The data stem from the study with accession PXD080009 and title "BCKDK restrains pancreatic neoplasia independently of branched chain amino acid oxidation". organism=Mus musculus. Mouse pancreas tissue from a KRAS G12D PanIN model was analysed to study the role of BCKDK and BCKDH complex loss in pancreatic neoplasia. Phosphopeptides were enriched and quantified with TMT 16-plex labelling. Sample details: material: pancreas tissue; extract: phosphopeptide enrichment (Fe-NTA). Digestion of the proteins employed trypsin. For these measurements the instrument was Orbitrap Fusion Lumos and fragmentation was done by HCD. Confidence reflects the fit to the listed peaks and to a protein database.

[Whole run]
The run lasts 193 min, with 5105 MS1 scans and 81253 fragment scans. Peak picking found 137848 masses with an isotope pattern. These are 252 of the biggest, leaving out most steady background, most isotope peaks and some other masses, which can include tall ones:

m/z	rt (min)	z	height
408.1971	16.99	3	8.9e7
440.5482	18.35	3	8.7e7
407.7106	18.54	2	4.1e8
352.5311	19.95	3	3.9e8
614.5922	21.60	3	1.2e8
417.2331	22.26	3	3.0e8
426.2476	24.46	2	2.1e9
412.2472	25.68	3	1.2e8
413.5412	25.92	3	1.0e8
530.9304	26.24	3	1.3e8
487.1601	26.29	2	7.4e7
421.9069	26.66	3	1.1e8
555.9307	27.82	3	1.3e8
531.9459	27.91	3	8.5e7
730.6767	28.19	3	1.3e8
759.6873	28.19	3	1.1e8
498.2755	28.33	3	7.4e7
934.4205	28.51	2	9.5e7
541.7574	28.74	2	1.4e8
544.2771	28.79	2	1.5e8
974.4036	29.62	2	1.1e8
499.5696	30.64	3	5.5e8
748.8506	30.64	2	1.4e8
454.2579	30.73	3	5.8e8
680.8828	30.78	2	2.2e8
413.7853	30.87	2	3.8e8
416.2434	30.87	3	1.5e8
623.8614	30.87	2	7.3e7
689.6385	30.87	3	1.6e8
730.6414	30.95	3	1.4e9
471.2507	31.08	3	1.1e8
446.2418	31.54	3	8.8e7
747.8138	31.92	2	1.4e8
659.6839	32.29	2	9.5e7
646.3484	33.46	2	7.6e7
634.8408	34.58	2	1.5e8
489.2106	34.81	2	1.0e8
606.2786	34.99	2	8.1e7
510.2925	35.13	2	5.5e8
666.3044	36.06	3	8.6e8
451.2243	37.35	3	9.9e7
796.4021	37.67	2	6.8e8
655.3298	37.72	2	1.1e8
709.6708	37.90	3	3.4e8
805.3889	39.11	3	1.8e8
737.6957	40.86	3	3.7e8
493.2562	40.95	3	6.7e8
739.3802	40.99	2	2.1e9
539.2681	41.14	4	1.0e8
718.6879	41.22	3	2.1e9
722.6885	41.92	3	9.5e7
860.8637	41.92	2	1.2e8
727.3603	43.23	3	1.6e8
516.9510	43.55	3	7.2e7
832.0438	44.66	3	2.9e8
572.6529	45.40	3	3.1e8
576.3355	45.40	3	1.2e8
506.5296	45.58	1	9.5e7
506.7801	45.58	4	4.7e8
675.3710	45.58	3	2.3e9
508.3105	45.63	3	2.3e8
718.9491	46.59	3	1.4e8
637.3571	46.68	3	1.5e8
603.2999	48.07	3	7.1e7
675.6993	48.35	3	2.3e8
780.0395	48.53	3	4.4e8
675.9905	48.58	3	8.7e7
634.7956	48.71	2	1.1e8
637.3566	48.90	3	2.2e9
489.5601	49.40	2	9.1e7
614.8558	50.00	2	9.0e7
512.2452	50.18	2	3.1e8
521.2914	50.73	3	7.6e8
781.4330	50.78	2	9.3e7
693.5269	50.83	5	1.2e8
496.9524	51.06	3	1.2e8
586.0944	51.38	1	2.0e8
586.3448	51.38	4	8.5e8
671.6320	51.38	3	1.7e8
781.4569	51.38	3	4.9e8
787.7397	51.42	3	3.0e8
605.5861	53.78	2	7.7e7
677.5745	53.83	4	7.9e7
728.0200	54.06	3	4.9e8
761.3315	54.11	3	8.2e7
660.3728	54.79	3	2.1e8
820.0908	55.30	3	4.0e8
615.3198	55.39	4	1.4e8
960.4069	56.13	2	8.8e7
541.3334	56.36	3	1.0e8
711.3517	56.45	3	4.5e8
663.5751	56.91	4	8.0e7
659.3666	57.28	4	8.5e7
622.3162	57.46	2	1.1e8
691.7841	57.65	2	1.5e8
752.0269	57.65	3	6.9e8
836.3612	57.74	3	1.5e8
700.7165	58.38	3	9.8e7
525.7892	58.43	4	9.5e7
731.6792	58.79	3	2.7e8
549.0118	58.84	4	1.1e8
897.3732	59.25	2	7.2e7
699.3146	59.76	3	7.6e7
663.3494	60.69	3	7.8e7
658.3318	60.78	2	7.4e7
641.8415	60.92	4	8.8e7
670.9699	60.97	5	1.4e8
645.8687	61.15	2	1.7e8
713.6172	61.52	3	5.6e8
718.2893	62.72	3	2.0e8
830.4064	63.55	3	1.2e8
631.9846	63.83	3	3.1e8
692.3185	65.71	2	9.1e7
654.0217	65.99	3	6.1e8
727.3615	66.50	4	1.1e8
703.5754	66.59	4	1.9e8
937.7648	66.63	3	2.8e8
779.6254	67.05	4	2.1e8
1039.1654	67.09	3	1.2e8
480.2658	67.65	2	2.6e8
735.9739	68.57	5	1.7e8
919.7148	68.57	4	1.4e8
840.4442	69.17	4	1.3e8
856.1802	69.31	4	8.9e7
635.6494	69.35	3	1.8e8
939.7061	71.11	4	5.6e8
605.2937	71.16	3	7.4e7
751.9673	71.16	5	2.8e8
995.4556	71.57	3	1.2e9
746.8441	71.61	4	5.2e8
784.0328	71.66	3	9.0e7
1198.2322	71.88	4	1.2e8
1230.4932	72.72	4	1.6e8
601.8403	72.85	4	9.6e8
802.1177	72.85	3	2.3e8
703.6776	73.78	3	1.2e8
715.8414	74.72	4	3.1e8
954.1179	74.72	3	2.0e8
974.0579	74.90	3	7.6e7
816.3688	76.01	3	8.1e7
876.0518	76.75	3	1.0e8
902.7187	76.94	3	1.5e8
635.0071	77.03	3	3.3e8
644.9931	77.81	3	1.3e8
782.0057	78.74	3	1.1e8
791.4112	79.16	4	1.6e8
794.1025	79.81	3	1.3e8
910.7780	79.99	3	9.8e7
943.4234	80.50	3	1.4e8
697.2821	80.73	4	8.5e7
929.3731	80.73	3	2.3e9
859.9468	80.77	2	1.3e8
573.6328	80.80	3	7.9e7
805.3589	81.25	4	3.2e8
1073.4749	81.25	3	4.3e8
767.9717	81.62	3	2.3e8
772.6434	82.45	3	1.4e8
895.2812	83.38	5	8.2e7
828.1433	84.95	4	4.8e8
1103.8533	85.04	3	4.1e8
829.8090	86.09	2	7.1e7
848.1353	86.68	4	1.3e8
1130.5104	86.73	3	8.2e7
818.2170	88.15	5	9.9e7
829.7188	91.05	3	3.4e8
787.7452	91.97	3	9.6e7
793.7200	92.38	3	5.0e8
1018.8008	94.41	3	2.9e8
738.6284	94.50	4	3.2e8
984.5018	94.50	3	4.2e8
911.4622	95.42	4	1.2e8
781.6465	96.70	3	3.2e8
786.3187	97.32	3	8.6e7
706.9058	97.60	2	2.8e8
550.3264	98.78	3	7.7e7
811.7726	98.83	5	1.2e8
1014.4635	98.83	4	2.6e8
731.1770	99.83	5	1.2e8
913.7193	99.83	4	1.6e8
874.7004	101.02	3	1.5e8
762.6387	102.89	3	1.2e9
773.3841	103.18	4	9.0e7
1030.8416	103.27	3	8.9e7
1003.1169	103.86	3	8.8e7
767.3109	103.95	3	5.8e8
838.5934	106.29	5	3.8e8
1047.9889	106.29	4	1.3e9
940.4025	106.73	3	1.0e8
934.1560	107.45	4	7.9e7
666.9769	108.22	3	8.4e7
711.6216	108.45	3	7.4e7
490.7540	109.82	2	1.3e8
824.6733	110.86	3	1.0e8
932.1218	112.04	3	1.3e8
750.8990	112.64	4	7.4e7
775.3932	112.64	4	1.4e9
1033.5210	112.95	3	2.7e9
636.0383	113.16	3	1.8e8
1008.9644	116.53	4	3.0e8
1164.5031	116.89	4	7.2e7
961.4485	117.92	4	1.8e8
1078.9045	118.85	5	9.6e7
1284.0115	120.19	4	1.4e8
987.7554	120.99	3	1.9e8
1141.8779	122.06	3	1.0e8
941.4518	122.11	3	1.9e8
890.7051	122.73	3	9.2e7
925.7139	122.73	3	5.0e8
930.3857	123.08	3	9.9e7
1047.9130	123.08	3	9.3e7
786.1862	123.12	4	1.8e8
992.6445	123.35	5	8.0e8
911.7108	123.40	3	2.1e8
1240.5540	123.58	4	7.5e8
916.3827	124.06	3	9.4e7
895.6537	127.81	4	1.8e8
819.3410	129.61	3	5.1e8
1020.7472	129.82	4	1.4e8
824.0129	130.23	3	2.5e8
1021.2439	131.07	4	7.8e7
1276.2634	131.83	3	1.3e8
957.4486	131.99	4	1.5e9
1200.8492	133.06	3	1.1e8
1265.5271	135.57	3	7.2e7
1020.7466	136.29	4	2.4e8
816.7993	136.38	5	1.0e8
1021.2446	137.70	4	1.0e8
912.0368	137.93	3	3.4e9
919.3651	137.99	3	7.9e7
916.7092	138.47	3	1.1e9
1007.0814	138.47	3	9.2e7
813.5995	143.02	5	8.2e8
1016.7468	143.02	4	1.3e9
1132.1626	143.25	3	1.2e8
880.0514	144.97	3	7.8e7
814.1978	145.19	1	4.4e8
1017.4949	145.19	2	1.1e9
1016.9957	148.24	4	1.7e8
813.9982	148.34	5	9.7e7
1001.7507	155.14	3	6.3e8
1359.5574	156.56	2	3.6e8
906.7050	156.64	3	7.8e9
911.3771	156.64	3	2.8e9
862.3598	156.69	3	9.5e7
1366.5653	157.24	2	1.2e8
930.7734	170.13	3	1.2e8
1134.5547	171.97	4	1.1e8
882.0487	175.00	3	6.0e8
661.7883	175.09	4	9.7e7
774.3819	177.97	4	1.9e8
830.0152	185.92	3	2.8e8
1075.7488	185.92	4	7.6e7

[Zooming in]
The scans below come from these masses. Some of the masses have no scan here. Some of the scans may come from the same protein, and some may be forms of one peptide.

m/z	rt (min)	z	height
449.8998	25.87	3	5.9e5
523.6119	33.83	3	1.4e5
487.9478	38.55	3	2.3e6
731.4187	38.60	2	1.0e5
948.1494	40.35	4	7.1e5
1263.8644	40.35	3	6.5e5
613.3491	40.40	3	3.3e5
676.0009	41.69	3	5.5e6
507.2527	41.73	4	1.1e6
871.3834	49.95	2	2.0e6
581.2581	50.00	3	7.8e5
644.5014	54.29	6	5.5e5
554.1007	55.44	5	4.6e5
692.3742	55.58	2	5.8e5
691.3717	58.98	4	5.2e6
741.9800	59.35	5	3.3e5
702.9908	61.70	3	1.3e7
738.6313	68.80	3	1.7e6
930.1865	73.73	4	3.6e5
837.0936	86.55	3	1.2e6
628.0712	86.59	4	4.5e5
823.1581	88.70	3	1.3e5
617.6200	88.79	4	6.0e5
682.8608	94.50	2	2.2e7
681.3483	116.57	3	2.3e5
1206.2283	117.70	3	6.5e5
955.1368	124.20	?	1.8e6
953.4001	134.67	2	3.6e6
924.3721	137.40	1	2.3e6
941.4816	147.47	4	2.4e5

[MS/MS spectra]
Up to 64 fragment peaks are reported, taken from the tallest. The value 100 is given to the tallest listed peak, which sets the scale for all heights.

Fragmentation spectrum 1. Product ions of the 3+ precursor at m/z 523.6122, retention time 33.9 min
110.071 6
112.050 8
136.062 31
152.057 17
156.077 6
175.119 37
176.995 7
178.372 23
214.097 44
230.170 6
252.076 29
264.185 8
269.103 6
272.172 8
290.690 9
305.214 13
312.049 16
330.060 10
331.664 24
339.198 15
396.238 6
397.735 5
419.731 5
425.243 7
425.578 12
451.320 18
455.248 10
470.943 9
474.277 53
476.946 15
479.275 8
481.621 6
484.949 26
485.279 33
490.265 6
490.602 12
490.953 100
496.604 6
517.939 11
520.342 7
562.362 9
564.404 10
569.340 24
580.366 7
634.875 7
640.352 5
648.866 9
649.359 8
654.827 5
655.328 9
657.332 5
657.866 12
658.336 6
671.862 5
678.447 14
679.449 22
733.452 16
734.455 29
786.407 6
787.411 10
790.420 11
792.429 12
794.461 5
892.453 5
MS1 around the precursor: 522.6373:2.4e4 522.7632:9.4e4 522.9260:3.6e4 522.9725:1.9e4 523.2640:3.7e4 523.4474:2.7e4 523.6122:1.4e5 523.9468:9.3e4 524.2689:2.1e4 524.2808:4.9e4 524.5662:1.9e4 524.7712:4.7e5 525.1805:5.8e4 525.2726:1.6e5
Match: [TMTpro]-TRDRS[Phospho]PSPLR
Chance of being right: 85%
Could also be: something else [15%]
From: Calcium-regulated heat stable protein 1 (Carhsp1, Q9CR86)
Fragment assignments:
175.119: y1
305.214: cleaved tag
339.198: b3++
397.735: y7-H3PO4++
455.248: y8-H3PO4++
490.953: precursor-H3PO4+++
517.939: precursor-NH3+++
562.362: b2
569.340: y5
648.866: b9-H3PO4++
794.461: y7-H3PO4

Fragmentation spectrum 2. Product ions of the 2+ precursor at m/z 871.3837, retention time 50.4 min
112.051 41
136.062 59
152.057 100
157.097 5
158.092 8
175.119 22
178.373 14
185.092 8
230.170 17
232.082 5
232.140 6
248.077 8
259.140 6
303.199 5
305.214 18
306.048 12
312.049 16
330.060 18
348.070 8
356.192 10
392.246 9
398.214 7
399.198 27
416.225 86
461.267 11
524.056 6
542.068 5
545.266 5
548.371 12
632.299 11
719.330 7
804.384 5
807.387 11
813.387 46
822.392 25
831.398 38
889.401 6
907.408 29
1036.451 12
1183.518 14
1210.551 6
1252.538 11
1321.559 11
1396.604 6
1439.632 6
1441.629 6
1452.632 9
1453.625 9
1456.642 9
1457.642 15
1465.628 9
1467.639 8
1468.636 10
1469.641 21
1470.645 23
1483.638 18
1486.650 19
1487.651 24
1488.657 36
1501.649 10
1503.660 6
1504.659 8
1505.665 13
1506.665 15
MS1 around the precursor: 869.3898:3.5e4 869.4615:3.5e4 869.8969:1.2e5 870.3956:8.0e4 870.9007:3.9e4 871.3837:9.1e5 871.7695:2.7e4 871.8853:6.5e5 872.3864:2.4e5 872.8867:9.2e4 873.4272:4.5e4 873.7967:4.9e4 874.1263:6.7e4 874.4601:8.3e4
Match: [TMTpro]-SS[Phospho]FESTSSEPSGR
Chance of being right: 99%
Could also be: none found
From: Methylated-DNA--protein-cysteine methyltransferase (Mgmt, P26187)
Fragment assignments:
158.092: y1-NH3
175.119: y1
232.140: y2
305.214: cleaved tag
392.246: b1
398.214: y4-H2O
399.198: y4-NH3
416.225: y4
461.267: b2-H3PO4
545.266: y5
632.299: y6
719.330: y7
822.392: precursor-H3PO4++
889.401: y9-H2O
907.408: y9
1036.451: y10
1183.518: y11
1252.538: y12-H3PO4

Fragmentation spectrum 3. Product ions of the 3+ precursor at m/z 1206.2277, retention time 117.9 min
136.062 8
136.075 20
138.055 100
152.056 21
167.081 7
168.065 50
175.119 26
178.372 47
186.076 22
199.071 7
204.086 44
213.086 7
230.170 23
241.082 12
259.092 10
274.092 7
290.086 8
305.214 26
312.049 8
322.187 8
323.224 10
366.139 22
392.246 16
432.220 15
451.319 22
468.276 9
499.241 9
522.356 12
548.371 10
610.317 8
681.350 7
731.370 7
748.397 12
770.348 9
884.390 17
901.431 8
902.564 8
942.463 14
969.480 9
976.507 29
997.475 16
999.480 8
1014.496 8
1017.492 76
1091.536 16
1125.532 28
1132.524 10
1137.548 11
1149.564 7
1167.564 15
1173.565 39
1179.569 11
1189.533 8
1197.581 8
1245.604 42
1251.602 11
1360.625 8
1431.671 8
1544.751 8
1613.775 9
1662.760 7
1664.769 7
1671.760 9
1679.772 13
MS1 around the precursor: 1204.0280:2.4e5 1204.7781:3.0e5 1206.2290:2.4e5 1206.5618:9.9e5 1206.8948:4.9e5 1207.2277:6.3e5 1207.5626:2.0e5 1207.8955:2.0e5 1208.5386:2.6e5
Match: [TMTpro]-SSMC[Carbamidomethyl]NLQPLGQDRNS[Phospho]LADLDSQLQEQER
Chance of being right: 99%
Could also be: none found
From: Isoform 2 of Pleckstrin homology domain-containing family A member 7 (Plekha7, Q3UIL6-2) (or a close relative)
Fragment assignments:
175.119: y1
305.214: cleaved tag
392.246: b1
432.220: y3
610.317: b3
770.348: b4
884.390: b5
942.463: y16-H3PO4++
969.480: a6
997.475: b6
999.480: y8-H2O
1017.492: y8
1125.532: b7
1132.524: y9
1137.548: b18-H3PO4++
1173.565: precursor-H3PO4+++
1189.533: y20-NH3++
1197.581: y21-H3PO4++
1245.604: y10
1251.602: b20-H3PO4++
1360.625: y11
1431.671: y12
1544.751: y13
1613.775: y14-H3PO4

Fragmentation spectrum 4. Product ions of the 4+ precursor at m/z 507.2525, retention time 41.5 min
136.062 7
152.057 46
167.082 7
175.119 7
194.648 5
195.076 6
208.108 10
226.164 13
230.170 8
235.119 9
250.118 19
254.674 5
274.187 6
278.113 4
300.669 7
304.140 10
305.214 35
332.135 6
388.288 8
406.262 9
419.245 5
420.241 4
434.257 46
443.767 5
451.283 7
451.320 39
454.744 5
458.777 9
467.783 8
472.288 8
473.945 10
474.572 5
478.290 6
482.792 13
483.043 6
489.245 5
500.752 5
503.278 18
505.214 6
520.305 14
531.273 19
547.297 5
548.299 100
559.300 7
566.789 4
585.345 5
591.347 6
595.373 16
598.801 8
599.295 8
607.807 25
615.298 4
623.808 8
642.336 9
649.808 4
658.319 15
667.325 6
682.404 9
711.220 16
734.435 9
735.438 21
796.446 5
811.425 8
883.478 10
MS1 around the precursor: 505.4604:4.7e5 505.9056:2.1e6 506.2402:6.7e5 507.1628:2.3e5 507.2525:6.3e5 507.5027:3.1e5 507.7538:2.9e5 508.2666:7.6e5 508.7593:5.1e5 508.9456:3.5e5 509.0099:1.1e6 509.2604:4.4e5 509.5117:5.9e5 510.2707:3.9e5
Match: [TMTpro]-ENPPS[Phospho]PHSNSSGK[TMTpro]
Chance of being right: 99%
Could also be: none found
From: Swi5-dependent recombination DNA repair protein 1 homolog (Sfr1, Q8BP27)
Fragment assignments:
226.164: y1++
235.119: int(PH)
254.674: y2++
305.214: cleaved tag
406.262: a1
434.257: b1
451.320: y1
520.305: a2
531.273: b2-NH3
548.299: b2
559.300: y8++
566.789: b8-H3PO4++
595.373: y3
623.808: b9-H3PO4++
642.336: y10-H3PO4++
667.325: b10-H3PO4++
682.404: y4
796.446: y5
811.425: b5-H3PO4
883.478: y6

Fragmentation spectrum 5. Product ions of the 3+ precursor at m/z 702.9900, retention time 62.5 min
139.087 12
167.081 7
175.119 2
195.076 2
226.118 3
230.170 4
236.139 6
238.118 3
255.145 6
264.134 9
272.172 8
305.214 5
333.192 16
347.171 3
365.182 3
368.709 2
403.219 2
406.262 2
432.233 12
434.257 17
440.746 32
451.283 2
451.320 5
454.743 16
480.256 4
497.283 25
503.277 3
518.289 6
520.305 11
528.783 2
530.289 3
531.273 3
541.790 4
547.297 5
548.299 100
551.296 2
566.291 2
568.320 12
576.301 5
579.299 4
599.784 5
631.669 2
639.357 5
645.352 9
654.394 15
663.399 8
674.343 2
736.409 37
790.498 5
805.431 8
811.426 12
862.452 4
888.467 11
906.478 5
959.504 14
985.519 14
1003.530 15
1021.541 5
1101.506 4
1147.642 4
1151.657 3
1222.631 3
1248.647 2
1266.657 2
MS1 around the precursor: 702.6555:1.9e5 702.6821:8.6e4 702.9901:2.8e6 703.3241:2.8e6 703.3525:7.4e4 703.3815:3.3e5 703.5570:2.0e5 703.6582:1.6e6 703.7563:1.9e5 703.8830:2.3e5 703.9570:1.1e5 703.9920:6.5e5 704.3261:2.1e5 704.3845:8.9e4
Match: [TMTpro]-ENPPS[Phospho]PPTS[Phospho]PAAPQPR
Chance of being right: 98%
Could also be: none found
From: Swi5-dependent recombination DNA repair protein 1 homolog (Sfr1, Q8BP27)
Fragment assignments:
175.119: y1
226.118: int(PQ)
255.145: y2-NH3
272.172: y2
305.214: cleaved tag
368.709: y7++
403.219: y8-H3PO4++
406.262: a1
434.257: b1
480.256: y4-NH3
497.283: y4
520.305: a2
530.289: b2-H2O
531.273: b2-NH3
548.299: b2
551.296: y5-NH3
568.320: y5
599.784: y11++
639.357: y6
645.352: b3
736.409: y7
805.431: y8-H3PO4
811.426: b5-H3PO4
906.478: y9-H3PO4
1003.530: y10-H3PO4
1101.506: y10

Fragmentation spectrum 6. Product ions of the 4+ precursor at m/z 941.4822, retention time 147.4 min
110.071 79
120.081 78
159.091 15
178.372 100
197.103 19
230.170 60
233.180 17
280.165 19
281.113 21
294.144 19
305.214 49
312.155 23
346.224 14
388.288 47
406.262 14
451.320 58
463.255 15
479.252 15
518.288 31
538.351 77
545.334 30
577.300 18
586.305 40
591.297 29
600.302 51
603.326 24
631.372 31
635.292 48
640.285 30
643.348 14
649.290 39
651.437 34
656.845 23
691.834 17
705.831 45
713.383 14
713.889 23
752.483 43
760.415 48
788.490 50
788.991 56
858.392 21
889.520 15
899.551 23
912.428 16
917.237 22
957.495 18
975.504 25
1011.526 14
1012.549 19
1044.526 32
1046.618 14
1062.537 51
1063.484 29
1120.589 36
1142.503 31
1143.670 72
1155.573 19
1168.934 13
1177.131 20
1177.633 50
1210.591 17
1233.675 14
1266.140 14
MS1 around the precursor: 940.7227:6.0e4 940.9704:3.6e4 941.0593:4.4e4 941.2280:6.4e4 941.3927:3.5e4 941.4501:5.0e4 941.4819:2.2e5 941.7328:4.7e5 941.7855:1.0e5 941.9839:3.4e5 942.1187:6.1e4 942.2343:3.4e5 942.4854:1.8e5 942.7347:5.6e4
Match: [TMTpro]-SGS[Phospho]LESQSHLLSEMDSDK[TMTpro]PFFTLSK[TMTpro]
Chance of being right: 55%
Could also be: [TMTpro]-S[Phospho]GSLESQSHLLSEMDSDK[TMTpro]PFFTLSK[TMTpro] [40%]
From: FERM domain-containing protein 4B (Frmd4b, Q920B0)
Fragment assignments (top candidate):
110.071: Imm-H
120.081: Imm-F
305.214: cleaved tag
451.320: y1
518.288: b3-H3PO4
538.351: y2
600.302: b9-H3PO4++
631.372: b4-H3PO4
640.285: b9-H2O++
649.290: b9++
651.437: y3
656.845: b10-H3PO4++
705.831: b10++
713.383: b11-H3PO4++
713.889: b11-H3PO4++ 13C
752.483: y4
760.415: b5-H3PO4
788.490: y8++
788.991: y8++ 13C
858.392: b5
889.520: y10++
899.551: y5
975.504: b7-H3PO4
1012.549: y12++
1046.618: y6
1062.537: b8-H3PO4
1120.589: y14++
1142.503: b8-H2O
1143.670: y7
1177.131: y15++
1177.633: y15++ 13C
1233.675: y16++

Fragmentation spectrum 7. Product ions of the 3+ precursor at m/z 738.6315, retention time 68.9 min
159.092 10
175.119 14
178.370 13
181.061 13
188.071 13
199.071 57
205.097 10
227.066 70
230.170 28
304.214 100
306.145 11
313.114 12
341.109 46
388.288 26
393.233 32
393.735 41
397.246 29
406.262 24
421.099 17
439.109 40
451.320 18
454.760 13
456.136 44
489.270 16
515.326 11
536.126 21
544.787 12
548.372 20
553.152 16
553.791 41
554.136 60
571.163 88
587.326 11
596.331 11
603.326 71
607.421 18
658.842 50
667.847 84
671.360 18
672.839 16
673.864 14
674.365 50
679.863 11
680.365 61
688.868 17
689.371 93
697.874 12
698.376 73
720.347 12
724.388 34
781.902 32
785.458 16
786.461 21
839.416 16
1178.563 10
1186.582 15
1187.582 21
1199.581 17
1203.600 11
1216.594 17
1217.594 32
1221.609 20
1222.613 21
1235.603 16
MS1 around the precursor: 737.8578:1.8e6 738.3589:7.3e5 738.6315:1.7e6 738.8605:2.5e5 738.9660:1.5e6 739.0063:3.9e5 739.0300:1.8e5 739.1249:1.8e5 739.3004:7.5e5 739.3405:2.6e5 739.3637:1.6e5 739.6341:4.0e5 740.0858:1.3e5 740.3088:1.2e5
Match: [Acetyl]-S[Phospho]DNDDIEVES[Phospho]DADK[TMTpro]R
Chance of being right: 99%
Could also be: none found
From: Isoform 2 of Protein max (Max, P28574-2)
Fragment assignments:
175.119: y1
227.066: b2-H3PO4
304.214: y2++
341.109: b3-H3PO4
397.246: y4++
454.760: y5++
456.136: b4-H3PO4
489.270: y6-H3PO4++
553.791: y7-H3PO4++
571.163: b5-H3PO4
603.326: y8-H3PO4++
607.421: y2
667.847: y9-H3PO4++
724.388: y10-H3PO4++
781.902: y11-H3PO4++
839.416: y12-H3PO4++

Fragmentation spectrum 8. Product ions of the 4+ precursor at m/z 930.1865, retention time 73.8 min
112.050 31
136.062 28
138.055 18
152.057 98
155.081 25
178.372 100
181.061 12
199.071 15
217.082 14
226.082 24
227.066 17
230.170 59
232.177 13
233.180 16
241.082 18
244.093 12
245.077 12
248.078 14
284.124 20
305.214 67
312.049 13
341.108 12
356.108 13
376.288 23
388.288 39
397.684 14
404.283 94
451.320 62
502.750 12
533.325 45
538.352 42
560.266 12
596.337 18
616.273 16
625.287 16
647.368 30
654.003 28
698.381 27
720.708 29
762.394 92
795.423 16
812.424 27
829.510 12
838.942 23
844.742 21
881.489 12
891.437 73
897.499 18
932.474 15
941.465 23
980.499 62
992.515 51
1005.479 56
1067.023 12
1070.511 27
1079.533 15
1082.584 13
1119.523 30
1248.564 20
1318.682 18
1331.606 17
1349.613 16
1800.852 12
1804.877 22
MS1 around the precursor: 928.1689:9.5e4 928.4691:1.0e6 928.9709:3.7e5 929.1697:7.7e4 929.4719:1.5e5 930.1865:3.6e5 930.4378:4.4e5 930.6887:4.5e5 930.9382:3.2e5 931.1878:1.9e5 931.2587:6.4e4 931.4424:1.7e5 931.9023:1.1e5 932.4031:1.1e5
Match: [TMTpro]-VENDENNETLS[Phospho]EPGESSK[TMTpro]EENC[Carbamidomethyl]SK[TMTpro]
Chance of being right: 98%
Could also be: none found
From: Swi5-dependent recombination DNA repair protein 1 homolog (Sfr1, Q8BP27)
Fragment assignments:
155.081: int(PG)
199.071: int(ES-H2O)
217.082: int(ES)
226.082: int(EN-H2O)
227.066: int(DE-H2O)
244.093: int(EN)
245.077: int(DE)
284.124: int(EPG)
305.214: cleaved tag
376.288: a1
404.283: b1
451.320: y1
533.325: b2
538.352: y2
647.368: b3
654.003: y12+++
698.381: y3
762.394: b4
795.423: y8++
812.424: y4
838.942: y9++
891.437: b5
941.465: y5
980.499: y12++
1005.479: b6
1070.511: y6
1079.533: y14-H3PO4++
1119.523: b7
1248.564: b8
1331.606: b9-H2O
1349.613: b9

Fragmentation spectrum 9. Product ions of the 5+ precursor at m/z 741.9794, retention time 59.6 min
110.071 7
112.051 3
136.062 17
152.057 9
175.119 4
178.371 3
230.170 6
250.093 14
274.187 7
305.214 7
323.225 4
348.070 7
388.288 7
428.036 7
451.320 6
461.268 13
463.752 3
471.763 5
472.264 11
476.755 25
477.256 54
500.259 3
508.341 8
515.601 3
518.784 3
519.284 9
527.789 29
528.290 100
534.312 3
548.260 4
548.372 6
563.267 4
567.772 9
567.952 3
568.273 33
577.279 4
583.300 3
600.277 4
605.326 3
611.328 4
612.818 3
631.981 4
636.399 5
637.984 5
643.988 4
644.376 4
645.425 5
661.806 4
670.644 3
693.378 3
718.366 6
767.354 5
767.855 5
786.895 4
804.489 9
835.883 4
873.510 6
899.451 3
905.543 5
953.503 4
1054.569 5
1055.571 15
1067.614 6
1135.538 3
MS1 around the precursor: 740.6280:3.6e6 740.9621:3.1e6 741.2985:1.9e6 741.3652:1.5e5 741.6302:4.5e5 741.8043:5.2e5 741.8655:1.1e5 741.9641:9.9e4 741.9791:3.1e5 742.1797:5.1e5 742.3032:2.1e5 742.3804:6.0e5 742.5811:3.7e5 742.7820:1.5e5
Match: [TMTpro]-SS[Phospho]PSNRPPDGPGHQPAAAK[TMTpro]PPS[Phospho]PAQGK[TMTpro]
Chance of being right: 65%
Could also be: [TMTpro]-S[Phospho]SPSNRPPDGPGHQPAAAK[TMTpro]PPS[Phospho]PAQGK[TMTpro] [20%]; [TMTpro]-SSPS[Phospho]NRPPDGPGHQPAAAK[TMTpro]PPS[Phospho]PAQGK[TMTpro] [5%]
From: E3 ubiquitin-protein ligase ZFP91 (Zfp91, Q62511)
Fragment assignments (top candidate):
110.071: Imm-H
305.214: cleaved tag
451.320: y1
461.268: b2-H3PO4
508.341: y2
534.312: y8-H3PO4++
583.300: y8++
600.277: b14+++
612.818: b9-H3PO4++
636.399: y3
661.806: b9++
718.366: b12-H3PO4++
767.354: b12++
767.855: b12++ 13C
786.895: b13-H3PO4++
804.489: y5
835.883: b13++
873.510: y6-H3PO4
899.451: b15-H3PO4++
905.543: y13-H3PO4++
1067.614: y8-H3PO4

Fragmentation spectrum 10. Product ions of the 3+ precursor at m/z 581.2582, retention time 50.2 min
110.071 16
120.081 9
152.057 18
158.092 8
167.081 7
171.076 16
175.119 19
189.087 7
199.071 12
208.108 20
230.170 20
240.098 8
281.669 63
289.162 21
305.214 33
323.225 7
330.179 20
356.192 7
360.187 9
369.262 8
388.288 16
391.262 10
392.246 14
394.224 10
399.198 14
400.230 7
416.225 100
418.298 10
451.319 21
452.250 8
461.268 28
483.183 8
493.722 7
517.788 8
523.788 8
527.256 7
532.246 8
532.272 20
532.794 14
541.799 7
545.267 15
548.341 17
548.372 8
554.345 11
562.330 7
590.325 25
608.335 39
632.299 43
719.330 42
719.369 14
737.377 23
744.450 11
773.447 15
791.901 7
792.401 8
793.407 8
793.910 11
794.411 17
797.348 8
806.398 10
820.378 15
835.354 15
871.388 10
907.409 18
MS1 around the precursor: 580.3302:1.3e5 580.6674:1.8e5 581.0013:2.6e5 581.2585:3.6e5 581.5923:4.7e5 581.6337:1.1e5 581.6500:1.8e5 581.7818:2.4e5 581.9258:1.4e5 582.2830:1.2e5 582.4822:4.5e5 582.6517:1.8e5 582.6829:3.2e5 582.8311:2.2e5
The same neutral mass as scan 2, in a different charge state and at about the same time. Recurring here: that scan's b1, y1, y4, y5, y6, y7 and y9.
Match: [TMTpro]-SS[Phospho]FESTSSEPSGR
Chance of being right: 98%
Could also be: none found
From: Methylated-DNA--protein-cysteine methyltransferase (Mgmt, P26187)
Fragment assignments:
120.081: Imm-F
158.092: y1-NH3
175.119: y1
305.214: cleaved tag
392.246: b1
399.198: y4-NH3
416.225: y4
461.268: b2-H3PO4
527.256: y5-H2O
545.267: y5
608.335: b3-H3PO4
632.299: y6
719.330: y7
737.377: b4-H3PO4
820.378: y8
835.354: b4
907.409: y9

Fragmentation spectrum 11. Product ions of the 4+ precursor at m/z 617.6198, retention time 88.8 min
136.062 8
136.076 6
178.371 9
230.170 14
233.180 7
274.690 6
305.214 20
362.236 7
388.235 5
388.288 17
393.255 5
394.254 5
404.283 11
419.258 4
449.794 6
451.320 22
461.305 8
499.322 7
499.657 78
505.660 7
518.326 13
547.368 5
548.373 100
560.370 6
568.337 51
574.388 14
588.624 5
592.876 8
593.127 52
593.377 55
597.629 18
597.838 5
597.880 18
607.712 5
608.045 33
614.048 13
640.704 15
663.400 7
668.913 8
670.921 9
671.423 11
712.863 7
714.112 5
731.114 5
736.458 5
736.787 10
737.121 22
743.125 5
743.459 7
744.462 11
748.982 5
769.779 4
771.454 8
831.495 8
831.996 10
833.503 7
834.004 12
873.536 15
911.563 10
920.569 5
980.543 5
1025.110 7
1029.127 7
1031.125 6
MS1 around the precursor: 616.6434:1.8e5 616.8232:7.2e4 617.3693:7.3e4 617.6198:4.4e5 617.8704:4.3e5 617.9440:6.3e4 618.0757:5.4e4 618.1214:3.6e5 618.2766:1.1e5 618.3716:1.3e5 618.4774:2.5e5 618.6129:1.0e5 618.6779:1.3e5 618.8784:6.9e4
Match: [TMTpro]-VGLPARPK[TMTpro]S[Phospho]PLDPK[TMTpro]
Chance of being right: 99%
Could also be: none found
From: ZZ-type zinc finger-containing protein 3 (Zzz3, Q6KAQ7)
Fragment assignments:
274.690: y2++
305.214: cleaved tag
404.283: b1
449.794: b6++
451.320: y1
461.305: b2
548.373: y2
574.388: b3
593.127: precursor-H3PO4++++
593.377: precursor-H3PO4++++ 13C
640.704: b12+++
663.400: y3
736.458: y8-H3PO4++
748.982: b9-H3PO4++
873.536: y5
911.563: b12-H3PO4++

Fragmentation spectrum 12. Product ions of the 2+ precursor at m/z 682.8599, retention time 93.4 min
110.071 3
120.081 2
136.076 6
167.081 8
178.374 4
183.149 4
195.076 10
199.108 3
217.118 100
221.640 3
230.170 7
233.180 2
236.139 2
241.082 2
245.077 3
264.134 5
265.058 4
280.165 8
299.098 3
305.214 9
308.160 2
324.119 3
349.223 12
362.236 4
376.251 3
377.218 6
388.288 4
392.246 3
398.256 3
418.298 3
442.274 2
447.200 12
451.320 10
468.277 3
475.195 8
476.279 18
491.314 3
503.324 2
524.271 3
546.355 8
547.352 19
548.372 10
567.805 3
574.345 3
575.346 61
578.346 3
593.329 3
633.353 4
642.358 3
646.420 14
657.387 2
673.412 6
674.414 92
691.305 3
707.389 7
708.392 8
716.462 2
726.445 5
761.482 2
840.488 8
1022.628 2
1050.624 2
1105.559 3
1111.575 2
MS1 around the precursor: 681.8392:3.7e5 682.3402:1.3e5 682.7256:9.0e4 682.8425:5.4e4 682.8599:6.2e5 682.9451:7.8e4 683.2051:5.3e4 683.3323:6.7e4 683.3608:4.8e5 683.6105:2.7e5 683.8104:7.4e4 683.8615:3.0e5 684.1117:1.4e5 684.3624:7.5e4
Match: [TMTpro]-GNVVPS[Phospho]PLPT
Chance of being right: 99%
Could also be: none found
From: Calcium-regulated heat stable protein 1 (Carhsp1, Q9CR86)
Fragment assignments:
199.108: y2-H2O
217.118: y2
265.058: int(PS[Phospho])
305.214: cleaved tag
362.236: b1
475.195: int(PS[Phospho]PL)
476.279: b2
547.352: a3
575.346: b3
593.329: y6-H3PO4
646.420: a4
657.387: b4-NH3
674.414: b4
691.305: y6
840.488: b6-H3PO4
1050.624: b8-H3PO4

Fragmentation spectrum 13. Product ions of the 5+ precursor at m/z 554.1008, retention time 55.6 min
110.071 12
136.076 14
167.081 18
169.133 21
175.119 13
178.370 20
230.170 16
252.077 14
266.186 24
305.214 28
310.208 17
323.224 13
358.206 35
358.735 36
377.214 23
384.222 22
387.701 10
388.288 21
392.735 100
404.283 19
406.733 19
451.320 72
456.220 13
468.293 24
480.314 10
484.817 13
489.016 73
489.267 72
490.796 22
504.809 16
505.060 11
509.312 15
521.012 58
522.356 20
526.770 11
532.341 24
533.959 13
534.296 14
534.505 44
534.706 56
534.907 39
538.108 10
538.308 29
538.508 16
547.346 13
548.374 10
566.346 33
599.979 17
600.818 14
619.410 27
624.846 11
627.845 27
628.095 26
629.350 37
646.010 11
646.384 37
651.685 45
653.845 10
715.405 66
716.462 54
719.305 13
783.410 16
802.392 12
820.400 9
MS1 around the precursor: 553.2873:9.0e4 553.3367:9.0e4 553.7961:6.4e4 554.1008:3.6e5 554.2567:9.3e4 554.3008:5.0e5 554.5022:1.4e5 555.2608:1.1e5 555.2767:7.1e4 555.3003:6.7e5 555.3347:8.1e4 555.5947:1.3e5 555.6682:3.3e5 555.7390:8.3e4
Match: [TMTpro]-ES[Phospho]LLADEK[TMTpro]EPYSPPAK[TMTpro]
Chance of being right: 50%
Could also be: [TMTpro]-ESLLADEK[TMTpro]EPY[Phospho]SPPAK[TMTpro] [30%]; [TMTpro]-ESLLADEK[TMTpro]EPYS[Phospho]PPAK[TMTpro] [5%]
From: Polyamine-modulated factor 1-binding protein 1 (Pmfbp1, Q9WVQ0)
Fragment assignments (top candidate):
136.076: Imm-Y
305.214: cleaved tag
310.208: y3++
358.735: y4++
451.320: y1
522.356: y2
534.505: precursor-H3PO4^5
534.706: precursor-H3PO4^5 13C
534.907: precursor-H3PO4^5 13C2
619.410: y3
716.462: y4

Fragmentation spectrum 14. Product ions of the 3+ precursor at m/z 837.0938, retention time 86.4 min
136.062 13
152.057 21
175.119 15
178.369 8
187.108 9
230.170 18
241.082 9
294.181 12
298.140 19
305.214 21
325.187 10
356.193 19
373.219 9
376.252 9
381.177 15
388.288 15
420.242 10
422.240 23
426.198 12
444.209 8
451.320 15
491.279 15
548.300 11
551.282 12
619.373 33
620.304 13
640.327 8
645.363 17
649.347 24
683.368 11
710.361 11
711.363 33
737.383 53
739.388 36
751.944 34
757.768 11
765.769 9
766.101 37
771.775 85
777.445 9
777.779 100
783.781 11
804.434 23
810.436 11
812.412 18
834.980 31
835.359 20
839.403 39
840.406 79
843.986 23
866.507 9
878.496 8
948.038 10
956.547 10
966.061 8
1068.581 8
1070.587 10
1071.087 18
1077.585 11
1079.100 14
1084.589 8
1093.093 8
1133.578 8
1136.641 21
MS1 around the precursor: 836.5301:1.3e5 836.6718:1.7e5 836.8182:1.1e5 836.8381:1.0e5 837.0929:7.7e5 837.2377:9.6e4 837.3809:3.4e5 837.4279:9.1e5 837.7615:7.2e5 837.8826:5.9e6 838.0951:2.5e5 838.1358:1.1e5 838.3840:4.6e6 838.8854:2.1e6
Match: [TMTpro]-DRS[Phospho]PS[Phospho]PLRGNVVPSPLPTR
Chance of being right: 99%
Could also be: none found
From: Calcium-regulated heat stable protein 1 (Carhsp1, Q9CR86)
Fragment assignments:
175.119: y1
305.214: cleaved tag
356.193: y3-NH3
373.219: y3
420.242: b1
645.363: b3-H3PO4
751.944: y14++
804.434: precursor-H3PO4+++
834.980: y16-H3PO4++
866.507: y8
1136.641: y11

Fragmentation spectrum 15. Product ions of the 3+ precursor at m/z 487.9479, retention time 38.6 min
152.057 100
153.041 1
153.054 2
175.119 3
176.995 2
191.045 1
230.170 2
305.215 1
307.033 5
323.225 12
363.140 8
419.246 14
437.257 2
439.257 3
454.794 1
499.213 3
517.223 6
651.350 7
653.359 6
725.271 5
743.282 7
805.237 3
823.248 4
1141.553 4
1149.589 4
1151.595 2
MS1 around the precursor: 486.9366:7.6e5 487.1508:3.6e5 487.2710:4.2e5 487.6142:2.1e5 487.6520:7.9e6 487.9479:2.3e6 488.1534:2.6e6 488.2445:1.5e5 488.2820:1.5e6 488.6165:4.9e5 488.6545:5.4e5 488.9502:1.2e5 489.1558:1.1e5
Match: [TMTpro]-K[TMTpro]GNYSER
Chance of being right: 90%
Could also be: none found
From: Histone H2A type 1-B (H2ac4, C0HKE1) (or a close relative)
Fragment assignments:
175.119: y1
305.215: cleaved tag
454.794: b3++

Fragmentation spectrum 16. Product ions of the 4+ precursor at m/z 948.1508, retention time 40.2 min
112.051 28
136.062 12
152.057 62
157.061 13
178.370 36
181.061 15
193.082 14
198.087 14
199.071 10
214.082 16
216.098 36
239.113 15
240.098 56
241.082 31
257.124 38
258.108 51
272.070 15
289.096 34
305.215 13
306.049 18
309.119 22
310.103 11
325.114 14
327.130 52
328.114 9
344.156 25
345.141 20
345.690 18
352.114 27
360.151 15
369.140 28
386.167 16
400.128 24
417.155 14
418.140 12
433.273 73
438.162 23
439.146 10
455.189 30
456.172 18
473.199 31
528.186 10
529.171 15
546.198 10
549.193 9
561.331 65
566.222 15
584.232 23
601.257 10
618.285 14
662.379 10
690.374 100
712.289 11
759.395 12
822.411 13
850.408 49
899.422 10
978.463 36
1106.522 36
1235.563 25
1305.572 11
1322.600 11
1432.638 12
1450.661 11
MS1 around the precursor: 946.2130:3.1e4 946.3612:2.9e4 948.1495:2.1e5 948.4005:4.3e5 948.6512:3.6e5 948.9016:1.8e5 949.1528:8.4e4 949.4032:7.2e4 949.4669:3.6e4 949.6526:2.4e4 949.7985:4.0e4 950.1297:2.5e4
Match: [TMTpro]-QQEC[Carbamidomethyl]QQESQQEC[Carbamidomethyl]QQESQQESQQESQQGSS
Chance of being right: 90%
Could also be: none found
From: Protein S100-A16 (S100a16, Q9D708)
Fragment assignments:
193.082: y2
305.215: cleaved tag
327.130: int(QES-H2O)
344.156: int(SQQ)
345.141: int(QES)
360.151: y4-H2O
386.167: int(QQE)
400.128: int(QEC[Carbamidomethyl]-H2O)
417.155: int(C[Carbamidomethyl]QQ)
418.140: int(QEC[Carbamidomethyl])
433.273: b1
473.199: int(QQES)
546.198: int(QEC[Carbamidomethyl]Q)
561.331: b2
662.379: a3
690.374: b3
822.411: a4
850.408: b4
978.463: b5
1106.522: b6
1235.563: b7
1305.572: b8-NH3
1322.600: b8
1432.638: b9-H2O
1450.661: b9

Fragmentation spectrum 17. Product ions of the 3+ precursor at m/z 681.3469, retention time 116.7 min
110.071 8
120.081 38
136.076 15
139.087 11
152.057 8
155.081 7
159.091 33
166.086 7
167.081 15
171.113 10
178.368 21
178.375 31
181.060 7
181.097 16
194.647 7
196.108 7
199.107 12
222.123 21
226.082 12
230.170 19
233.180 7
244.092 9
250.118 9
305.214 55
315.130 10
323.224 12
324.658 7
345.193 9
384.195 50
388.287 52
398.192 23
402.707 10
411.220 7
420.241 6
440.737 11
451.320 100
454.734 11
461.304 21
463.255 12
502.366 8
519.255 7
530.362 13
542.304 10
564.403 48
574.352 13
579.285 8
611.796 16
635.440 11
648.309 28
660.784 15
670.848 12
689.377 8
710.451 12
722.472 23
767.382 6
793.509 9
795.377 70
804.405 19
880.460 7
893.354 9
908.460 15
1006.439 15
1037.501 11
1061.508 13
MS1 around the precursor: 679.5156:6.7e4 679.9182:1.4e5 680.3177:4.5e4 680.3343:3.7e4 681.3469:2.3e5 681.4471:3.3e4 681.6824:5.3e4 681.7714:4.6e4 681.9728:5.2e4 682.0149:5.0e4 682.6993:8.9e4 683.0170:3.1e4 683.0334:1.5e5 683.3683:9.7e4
Match: [TMTpro]-C[Carbamidomethyl]NS[Phospho]FIENASALK[TMTpro]
Chance of being right: 99%
Could also be: none found
From: Rho family-interacting cell polarization regulator 2 (Ripor2, Q80U16)
Fragment assignments:
120.081: Imm-F
305.214: cleaved tag
315.130: int(ENA)
451.320: y1
564.403: y2
579.285: b2
635.440: y3
648.309: b3-H3PO4
722.472: y4
793.509: y5
795.377: b4-H3PO4
893.354: b4
908.460: b5-H3PO4
1006.439: b5
1037.501: b6-H3PO4

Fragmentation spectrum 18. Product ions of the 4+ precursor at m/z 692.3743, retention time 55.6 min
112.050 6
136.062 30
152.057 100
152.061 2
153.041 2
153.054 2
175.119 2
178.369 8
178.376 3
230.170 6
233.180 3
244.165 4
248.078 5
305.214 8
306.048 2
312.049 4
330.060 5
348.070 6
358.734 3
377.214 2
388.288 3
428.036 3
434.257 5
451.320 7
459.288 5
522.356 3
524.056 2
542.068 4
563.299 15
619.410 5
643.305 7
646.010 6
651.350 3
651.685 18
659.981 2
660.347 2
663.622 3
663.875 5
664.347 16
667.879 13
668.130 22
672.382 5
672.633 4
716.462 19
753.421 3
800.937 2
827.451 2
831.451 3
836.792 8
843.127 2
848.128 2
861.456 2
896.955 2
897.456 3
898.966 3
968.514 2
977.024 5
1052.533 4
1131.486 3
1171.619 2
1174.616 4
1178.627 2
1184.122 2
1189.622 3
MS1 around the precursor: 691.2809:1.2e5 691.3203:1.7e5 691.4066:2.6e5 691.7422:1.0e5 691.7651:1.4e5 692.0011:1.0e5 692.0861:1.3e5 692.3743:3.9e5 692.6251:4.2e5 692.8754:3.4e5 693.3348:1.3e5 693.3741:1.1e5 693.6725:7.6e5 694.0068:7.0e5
Match: [TMTpro]-ESLLADEK[TMTpro]EPYS[Phospho]PPAK[TMTpro]
Chance of being right: 75%
Could also be: [TMTpro]-ESLLADEK[TMTpro]EPY[Phospho]SPPAK[TMTpro] [10%]; [TMTpro]-ES[Phospho]LLADEK[TMTpro]EPYSPPAK[TMTpro] [5%]
From: Polyamine-modulated factor 1-binding protein 1 (Pmfbp1, Q9WVQ0)
Fragment assignments (top candidate):
305.214: cleaved tag
358.734: y4++
434.257: b1
451.320: y1
522.356: y2
619.410: y3
667.879: precursor-H3PO4++++
668.130: precursor-H3PO4++++ 13C
716.462: y4
977.024: b12-H3PO4++

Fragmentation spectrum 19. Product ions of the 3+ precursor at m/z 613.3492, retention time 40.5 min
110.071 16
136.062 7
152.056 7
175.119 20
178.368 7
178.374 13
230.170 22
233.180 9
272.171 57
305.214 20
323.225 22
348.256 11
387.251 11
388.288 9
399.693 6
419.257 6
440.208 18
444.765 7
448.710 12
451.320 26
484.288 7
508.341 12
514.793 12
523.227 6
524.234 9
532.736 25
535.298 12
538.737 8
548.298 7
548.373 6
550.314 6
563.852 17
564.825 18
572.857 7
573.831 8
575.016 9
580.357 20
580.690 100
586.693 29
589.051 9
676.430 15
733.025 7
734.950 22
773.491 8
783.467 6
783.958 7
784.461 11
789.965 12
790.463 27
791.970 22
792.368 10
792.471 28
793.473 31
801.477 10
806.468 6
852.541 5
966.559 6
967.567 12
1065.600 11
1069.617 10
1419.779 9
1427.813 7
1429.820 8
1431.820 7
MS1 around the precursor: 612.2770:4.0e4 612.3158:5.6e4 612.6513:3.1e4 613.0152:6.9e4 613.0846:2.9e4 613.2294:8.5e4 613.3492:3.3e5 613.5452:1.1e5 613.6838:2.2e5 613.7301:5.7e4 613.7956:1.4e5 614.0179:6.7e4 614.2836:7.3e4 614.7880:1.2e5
Match: [TMTpro]-K[TMTpro]DDK[TMTpro]S[Phospho]PR
Chance of being right: 90%
Could also be: none found
From: E3 ubiquitin-protein ligase ZFP91 (Zfp91, Q62511)
Fragment assignments:
175.119: y1
272.171: y2
305.214: cleaved tag
387.251: y4-H3PO4++
444.765: y5-H3PO4++
484.288: b3++
580.690: precursor-H3PO4+++
734.950: b5-H3PO4++
773.491: y4-H3PO4
852.541: b2
967.567: b3

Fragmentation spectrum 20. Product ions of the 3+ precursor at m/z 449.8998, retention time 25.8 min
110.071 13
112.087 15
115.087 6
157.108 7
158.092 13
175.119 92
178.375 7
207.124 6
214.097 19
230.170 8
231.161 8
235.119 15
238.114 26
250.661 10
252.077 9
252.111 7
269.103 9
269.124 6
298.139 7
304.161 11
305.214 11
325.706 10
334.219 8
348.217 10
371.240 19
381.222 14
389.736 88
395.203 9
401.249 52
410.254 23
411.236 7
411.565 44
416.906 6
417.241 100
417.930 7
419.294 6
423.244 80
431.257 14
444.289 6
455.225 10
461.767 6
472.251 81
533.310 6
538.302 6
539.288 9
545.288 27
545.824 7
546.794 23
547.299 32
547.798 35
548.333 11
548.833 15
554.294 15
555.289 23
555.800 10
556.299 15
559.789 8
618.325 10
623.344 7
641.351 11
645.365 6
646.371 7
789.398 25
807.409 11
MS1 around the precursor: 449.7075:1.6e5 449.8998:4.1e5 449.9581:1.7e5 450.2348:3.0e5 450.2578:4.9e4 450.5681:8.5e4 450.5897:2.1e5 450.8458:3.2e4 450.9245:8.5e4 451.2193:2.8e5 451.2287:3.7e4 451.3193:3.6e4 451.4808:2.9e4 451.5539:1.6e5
Match: [TMTpro]-RPHT[Phospho]PAER
Chance of being right: 99%
Could also be: none found
From: Isoform 2 of Pleckstrin homology domain-containing family A member 7 (Plekha7, Q3UIL6-2) (or a close relative)
Fragment assignments:
110.071: Imm-H
112.087: Imm-R-NH3
157.108: y1-H2O
158.092: y1-NH3
175.119: y1
231.161: b1++
298.139: int(PAE)
304.161: y2
305.214: cleaved tag
348.217: b3++
389.736: b4-H3PO4++
395.203: y7-H3PO4++
417.241: precursor-H3PO4+++
455.225: y4-NH3
472.251: y4
538.302: b7-H3PO4++
555.289: y5-H3PO4
789.398: y7-H3PO4

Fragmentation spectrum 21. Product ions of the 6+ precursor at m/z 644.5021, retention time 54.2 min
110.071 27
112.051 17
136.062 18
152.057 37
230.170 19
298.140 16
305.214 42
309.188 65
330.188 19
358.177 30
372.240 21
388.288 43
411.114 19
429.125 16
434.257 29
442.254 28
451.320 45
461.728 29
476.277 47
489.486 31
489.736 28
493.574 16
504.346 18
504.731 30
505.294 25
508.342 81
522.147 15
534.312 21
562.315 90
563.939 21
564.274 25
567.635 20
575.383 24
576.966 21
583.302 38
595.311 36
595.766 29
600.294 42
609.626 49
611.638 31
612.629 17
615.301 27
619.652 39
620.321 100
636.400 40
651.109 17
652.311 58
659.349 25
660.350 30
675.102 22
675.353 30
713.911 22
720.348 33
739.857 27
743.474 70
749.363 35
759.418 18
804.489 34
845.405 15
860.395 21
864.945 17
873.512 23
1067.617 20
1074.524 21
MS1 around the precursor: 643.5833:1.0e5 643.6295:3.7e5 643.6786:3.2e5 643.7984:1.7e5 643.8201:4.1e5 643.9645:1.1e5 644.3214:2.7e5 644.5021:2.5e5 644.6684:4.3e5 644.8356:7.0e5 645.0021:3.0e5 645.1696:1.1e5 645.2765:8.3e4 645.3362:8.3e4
Match: [TMTpro]-RSS[Phospho]PSNRPPDGPGHQPAAAK[TMTpro]PPS[Phospho]PAQGK[TMTpro]
Chance of being right: 75%
Could also be: [TMTpro]-RS[Phospho]SPSNRPPDGPGHQPAAAK[TMTpro]PPS[Phospho]PAQGK[TMTpro] [10%]
From: E3 ubiquitin-protein ligase ZFP91 (Zfp91, Q62511)
Fragment assignments (top candidate):
110.071: Imm-H
305.214: cleaved tag
309.188: b3-H3PO4++
358.177: b3++
451.320: y1
493.574: b10+++
508.342: y2
534.312: y8-H3PO4++
563.939: b13+++
564.274: b13+++ 13C
575.383: int(AAK[TMTpro])
583.302: y8++
609.626: b14+++
636.400: y3
652.311: b15+++
739.857: b10++
743.474: int(PAAAK[TMTpro])
804.489: y5
845.405: b13++
864.945: b14-H3PO4++
873.512: y6-H3PO4
1067.617: y8-H3PO4

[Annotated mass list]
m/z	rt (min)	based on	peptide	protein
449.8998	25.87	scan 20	[TMTpro]-RPHT[Phospho]PAER	Plekha7 (or a close relative)
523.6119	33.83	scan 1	[TMTpro]-TRDRS[Phospho]PSPLR	Carhsp1
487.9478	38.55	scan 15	[TMTpro]-K[TMTpro]GNYSER	H2ac4 (or a close relative)
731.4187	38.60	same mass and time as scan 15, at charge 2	[TMTpro]-K[TMTpro]GNYSER	H2ac4 (or a close relative)
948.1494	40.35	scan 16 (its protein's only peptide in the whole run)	[TMTpro]-QQEC[Carbamidomethyl]QQESQQEC[Carbamidomethyl]QQESQQESQQESQQGSS	S100a16 (rests on one peptide)
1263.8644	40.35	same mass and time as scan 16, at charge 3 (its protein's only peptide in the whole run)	[TMTpro]-QQEC[Carbamidomethyl]QQESQQEC[Carbamidomethyl]QQESQQESQQESQQGSS	S100a16 (rests on one peptide)
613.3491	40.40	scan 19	[TMTpro]-K[TMTpro]DDK[TMTpro]S[Phospho]PR	Zfp91
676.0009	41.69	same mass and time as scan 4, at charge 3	[TMTpro]-ENPPS[Phospho]PHSNSSGK[TMTpro]	Sfr1
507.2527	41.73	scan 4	[TMTpro]-ENPPS[Phospho]PHSNSSGK[TMTpro]	Sfr1
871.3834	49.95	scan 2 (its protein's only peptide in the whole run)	[TMTpro]-SS[Phospho]FESTSSEPSGR	Mgmt (rests on one peptide)
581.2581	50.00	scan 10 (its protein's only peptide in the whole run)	[TMTpro]-SS[Phospho]FESTSSEPSGR	Mgmt (rests on one peptide)
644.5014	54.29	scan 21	[TMTpro]-RSS[Phospho]PSNRPPDGPGHQPAAAK[TMTpro]PPS[Phospho]PAQGK[TMTpro] (site uncertain)	Zfp91
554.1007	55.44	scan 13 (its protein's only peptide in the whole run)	[TMTpro]-ES[Phospho]LLADEK[TMTpro]EPYSPPAK[TMTpro] (site uncertain)	Pmfbp1 (rests on one peptide)
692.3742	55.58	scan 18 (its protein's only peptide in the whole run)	[TMTpro]-ESLLADEK[TMTpro]EPYS[Phospho]PPAK[TMTpro] (site uncertain)	Pmfbp1 (rests on one peptide)
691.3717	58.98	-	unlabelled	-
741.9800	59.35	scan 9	[TMTpro]-SS[Phospho]PSNRPPDGPGHQPAAAK[TMTpro]PPS[Phospho]PAQGK[TMTpro] (site uncertain)	Zfp91
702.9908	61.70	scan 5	[TMTpro]-ENPPS[Phospho]PPTS[Phospho]PAAPQPR	Sfr1
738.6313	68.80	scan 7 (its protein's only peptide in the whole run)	[Acetyl]-S[Phospho]DNDDIEVES[Phospho]DADK[TMTpro]R	Max (rests on one peptide)
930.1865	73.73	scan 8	[TMTpro]-VENDENNETLS[Phospho]EPGESSK[TMTpro]EENC[Carbamidomethyl]SK[TMTpro]	Sfr1
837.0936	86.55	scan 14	[TMTpro]-DRS[Phospho]PS[Phospho]PLRGNVVPSPLPTR	Carhsp1
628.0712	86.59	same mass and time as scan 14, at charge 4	[TMTpro]-DRS[Phospho]PS[Phospho]PLRGNVVPSPLPTR	Carhsp1
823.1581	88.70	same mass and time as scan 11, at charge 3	[TMTpro]-VGLPARPK[TMTpro]S[Phospho]PLDPK[TMTpro]	Zzz3
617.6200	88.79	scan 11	[TMTpro]-VGLPARPK[TMTpro]S[Phospho]PLDPK[TMTpro]	Zzz3
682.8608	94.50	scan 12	[TMTpro]-GNVVPS[Phospho]PLPT	Carhsp1
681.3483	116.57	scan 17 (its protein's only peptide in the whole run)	[TMTpro]-C[Carbamidomethyl]NS[Phospho]FIENASALK[TMTpro]	Ripor2 (rests on one peptide)
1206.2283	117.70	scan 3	[TMTpro]-SSMC[Carbamidomethyl]NLQPLGQDRNS[Phospho]LADLDSQLQEQER	Plekha7 (or a close relative)
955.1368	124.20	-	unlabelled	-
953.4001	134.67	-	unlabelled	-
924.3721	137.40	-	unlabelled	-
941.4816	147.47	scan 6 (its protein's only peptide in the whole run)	[TMTpro]-SGS[Phospho]LESQSHLLSEMDSDK[TMTpro]PFFTLSK[TMTpro] (site uncertain)	Frmd4b (rests on one peptide)

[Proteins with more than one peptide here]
- Scans 1, 12 and 14: 3 peptides of Calcium-regulated heat stable protein 1 (Carhsp1, Q9CR86). These scans cover residues 27-47 of its 148 residues.
- Scans 3 and 20: 2 peptides of Isoform 2 of Pleckstrin homology domain-containing family A member 7 (Plekha7, Q3UIL6-2). These scans cover residues 583-590 and 1212-1239 of its 1266 residues. Each could also come from a close relative.
- Scans 4, 5 and 8: 3 peptides of Swi5-dependent recombination DNA repair protein 1 homolog (Sfr1, Q8BP27). These scans cover residues 63-78, 111-123 and 153-176 of its 319 residues.
- Scans 9, 19 and 21: 3 peptides of E3 ubiquitin-protein ligase ZFP91 (Zfp91, Q62511). These scans cover residues 84-111 and 294-300 of its 572 residues.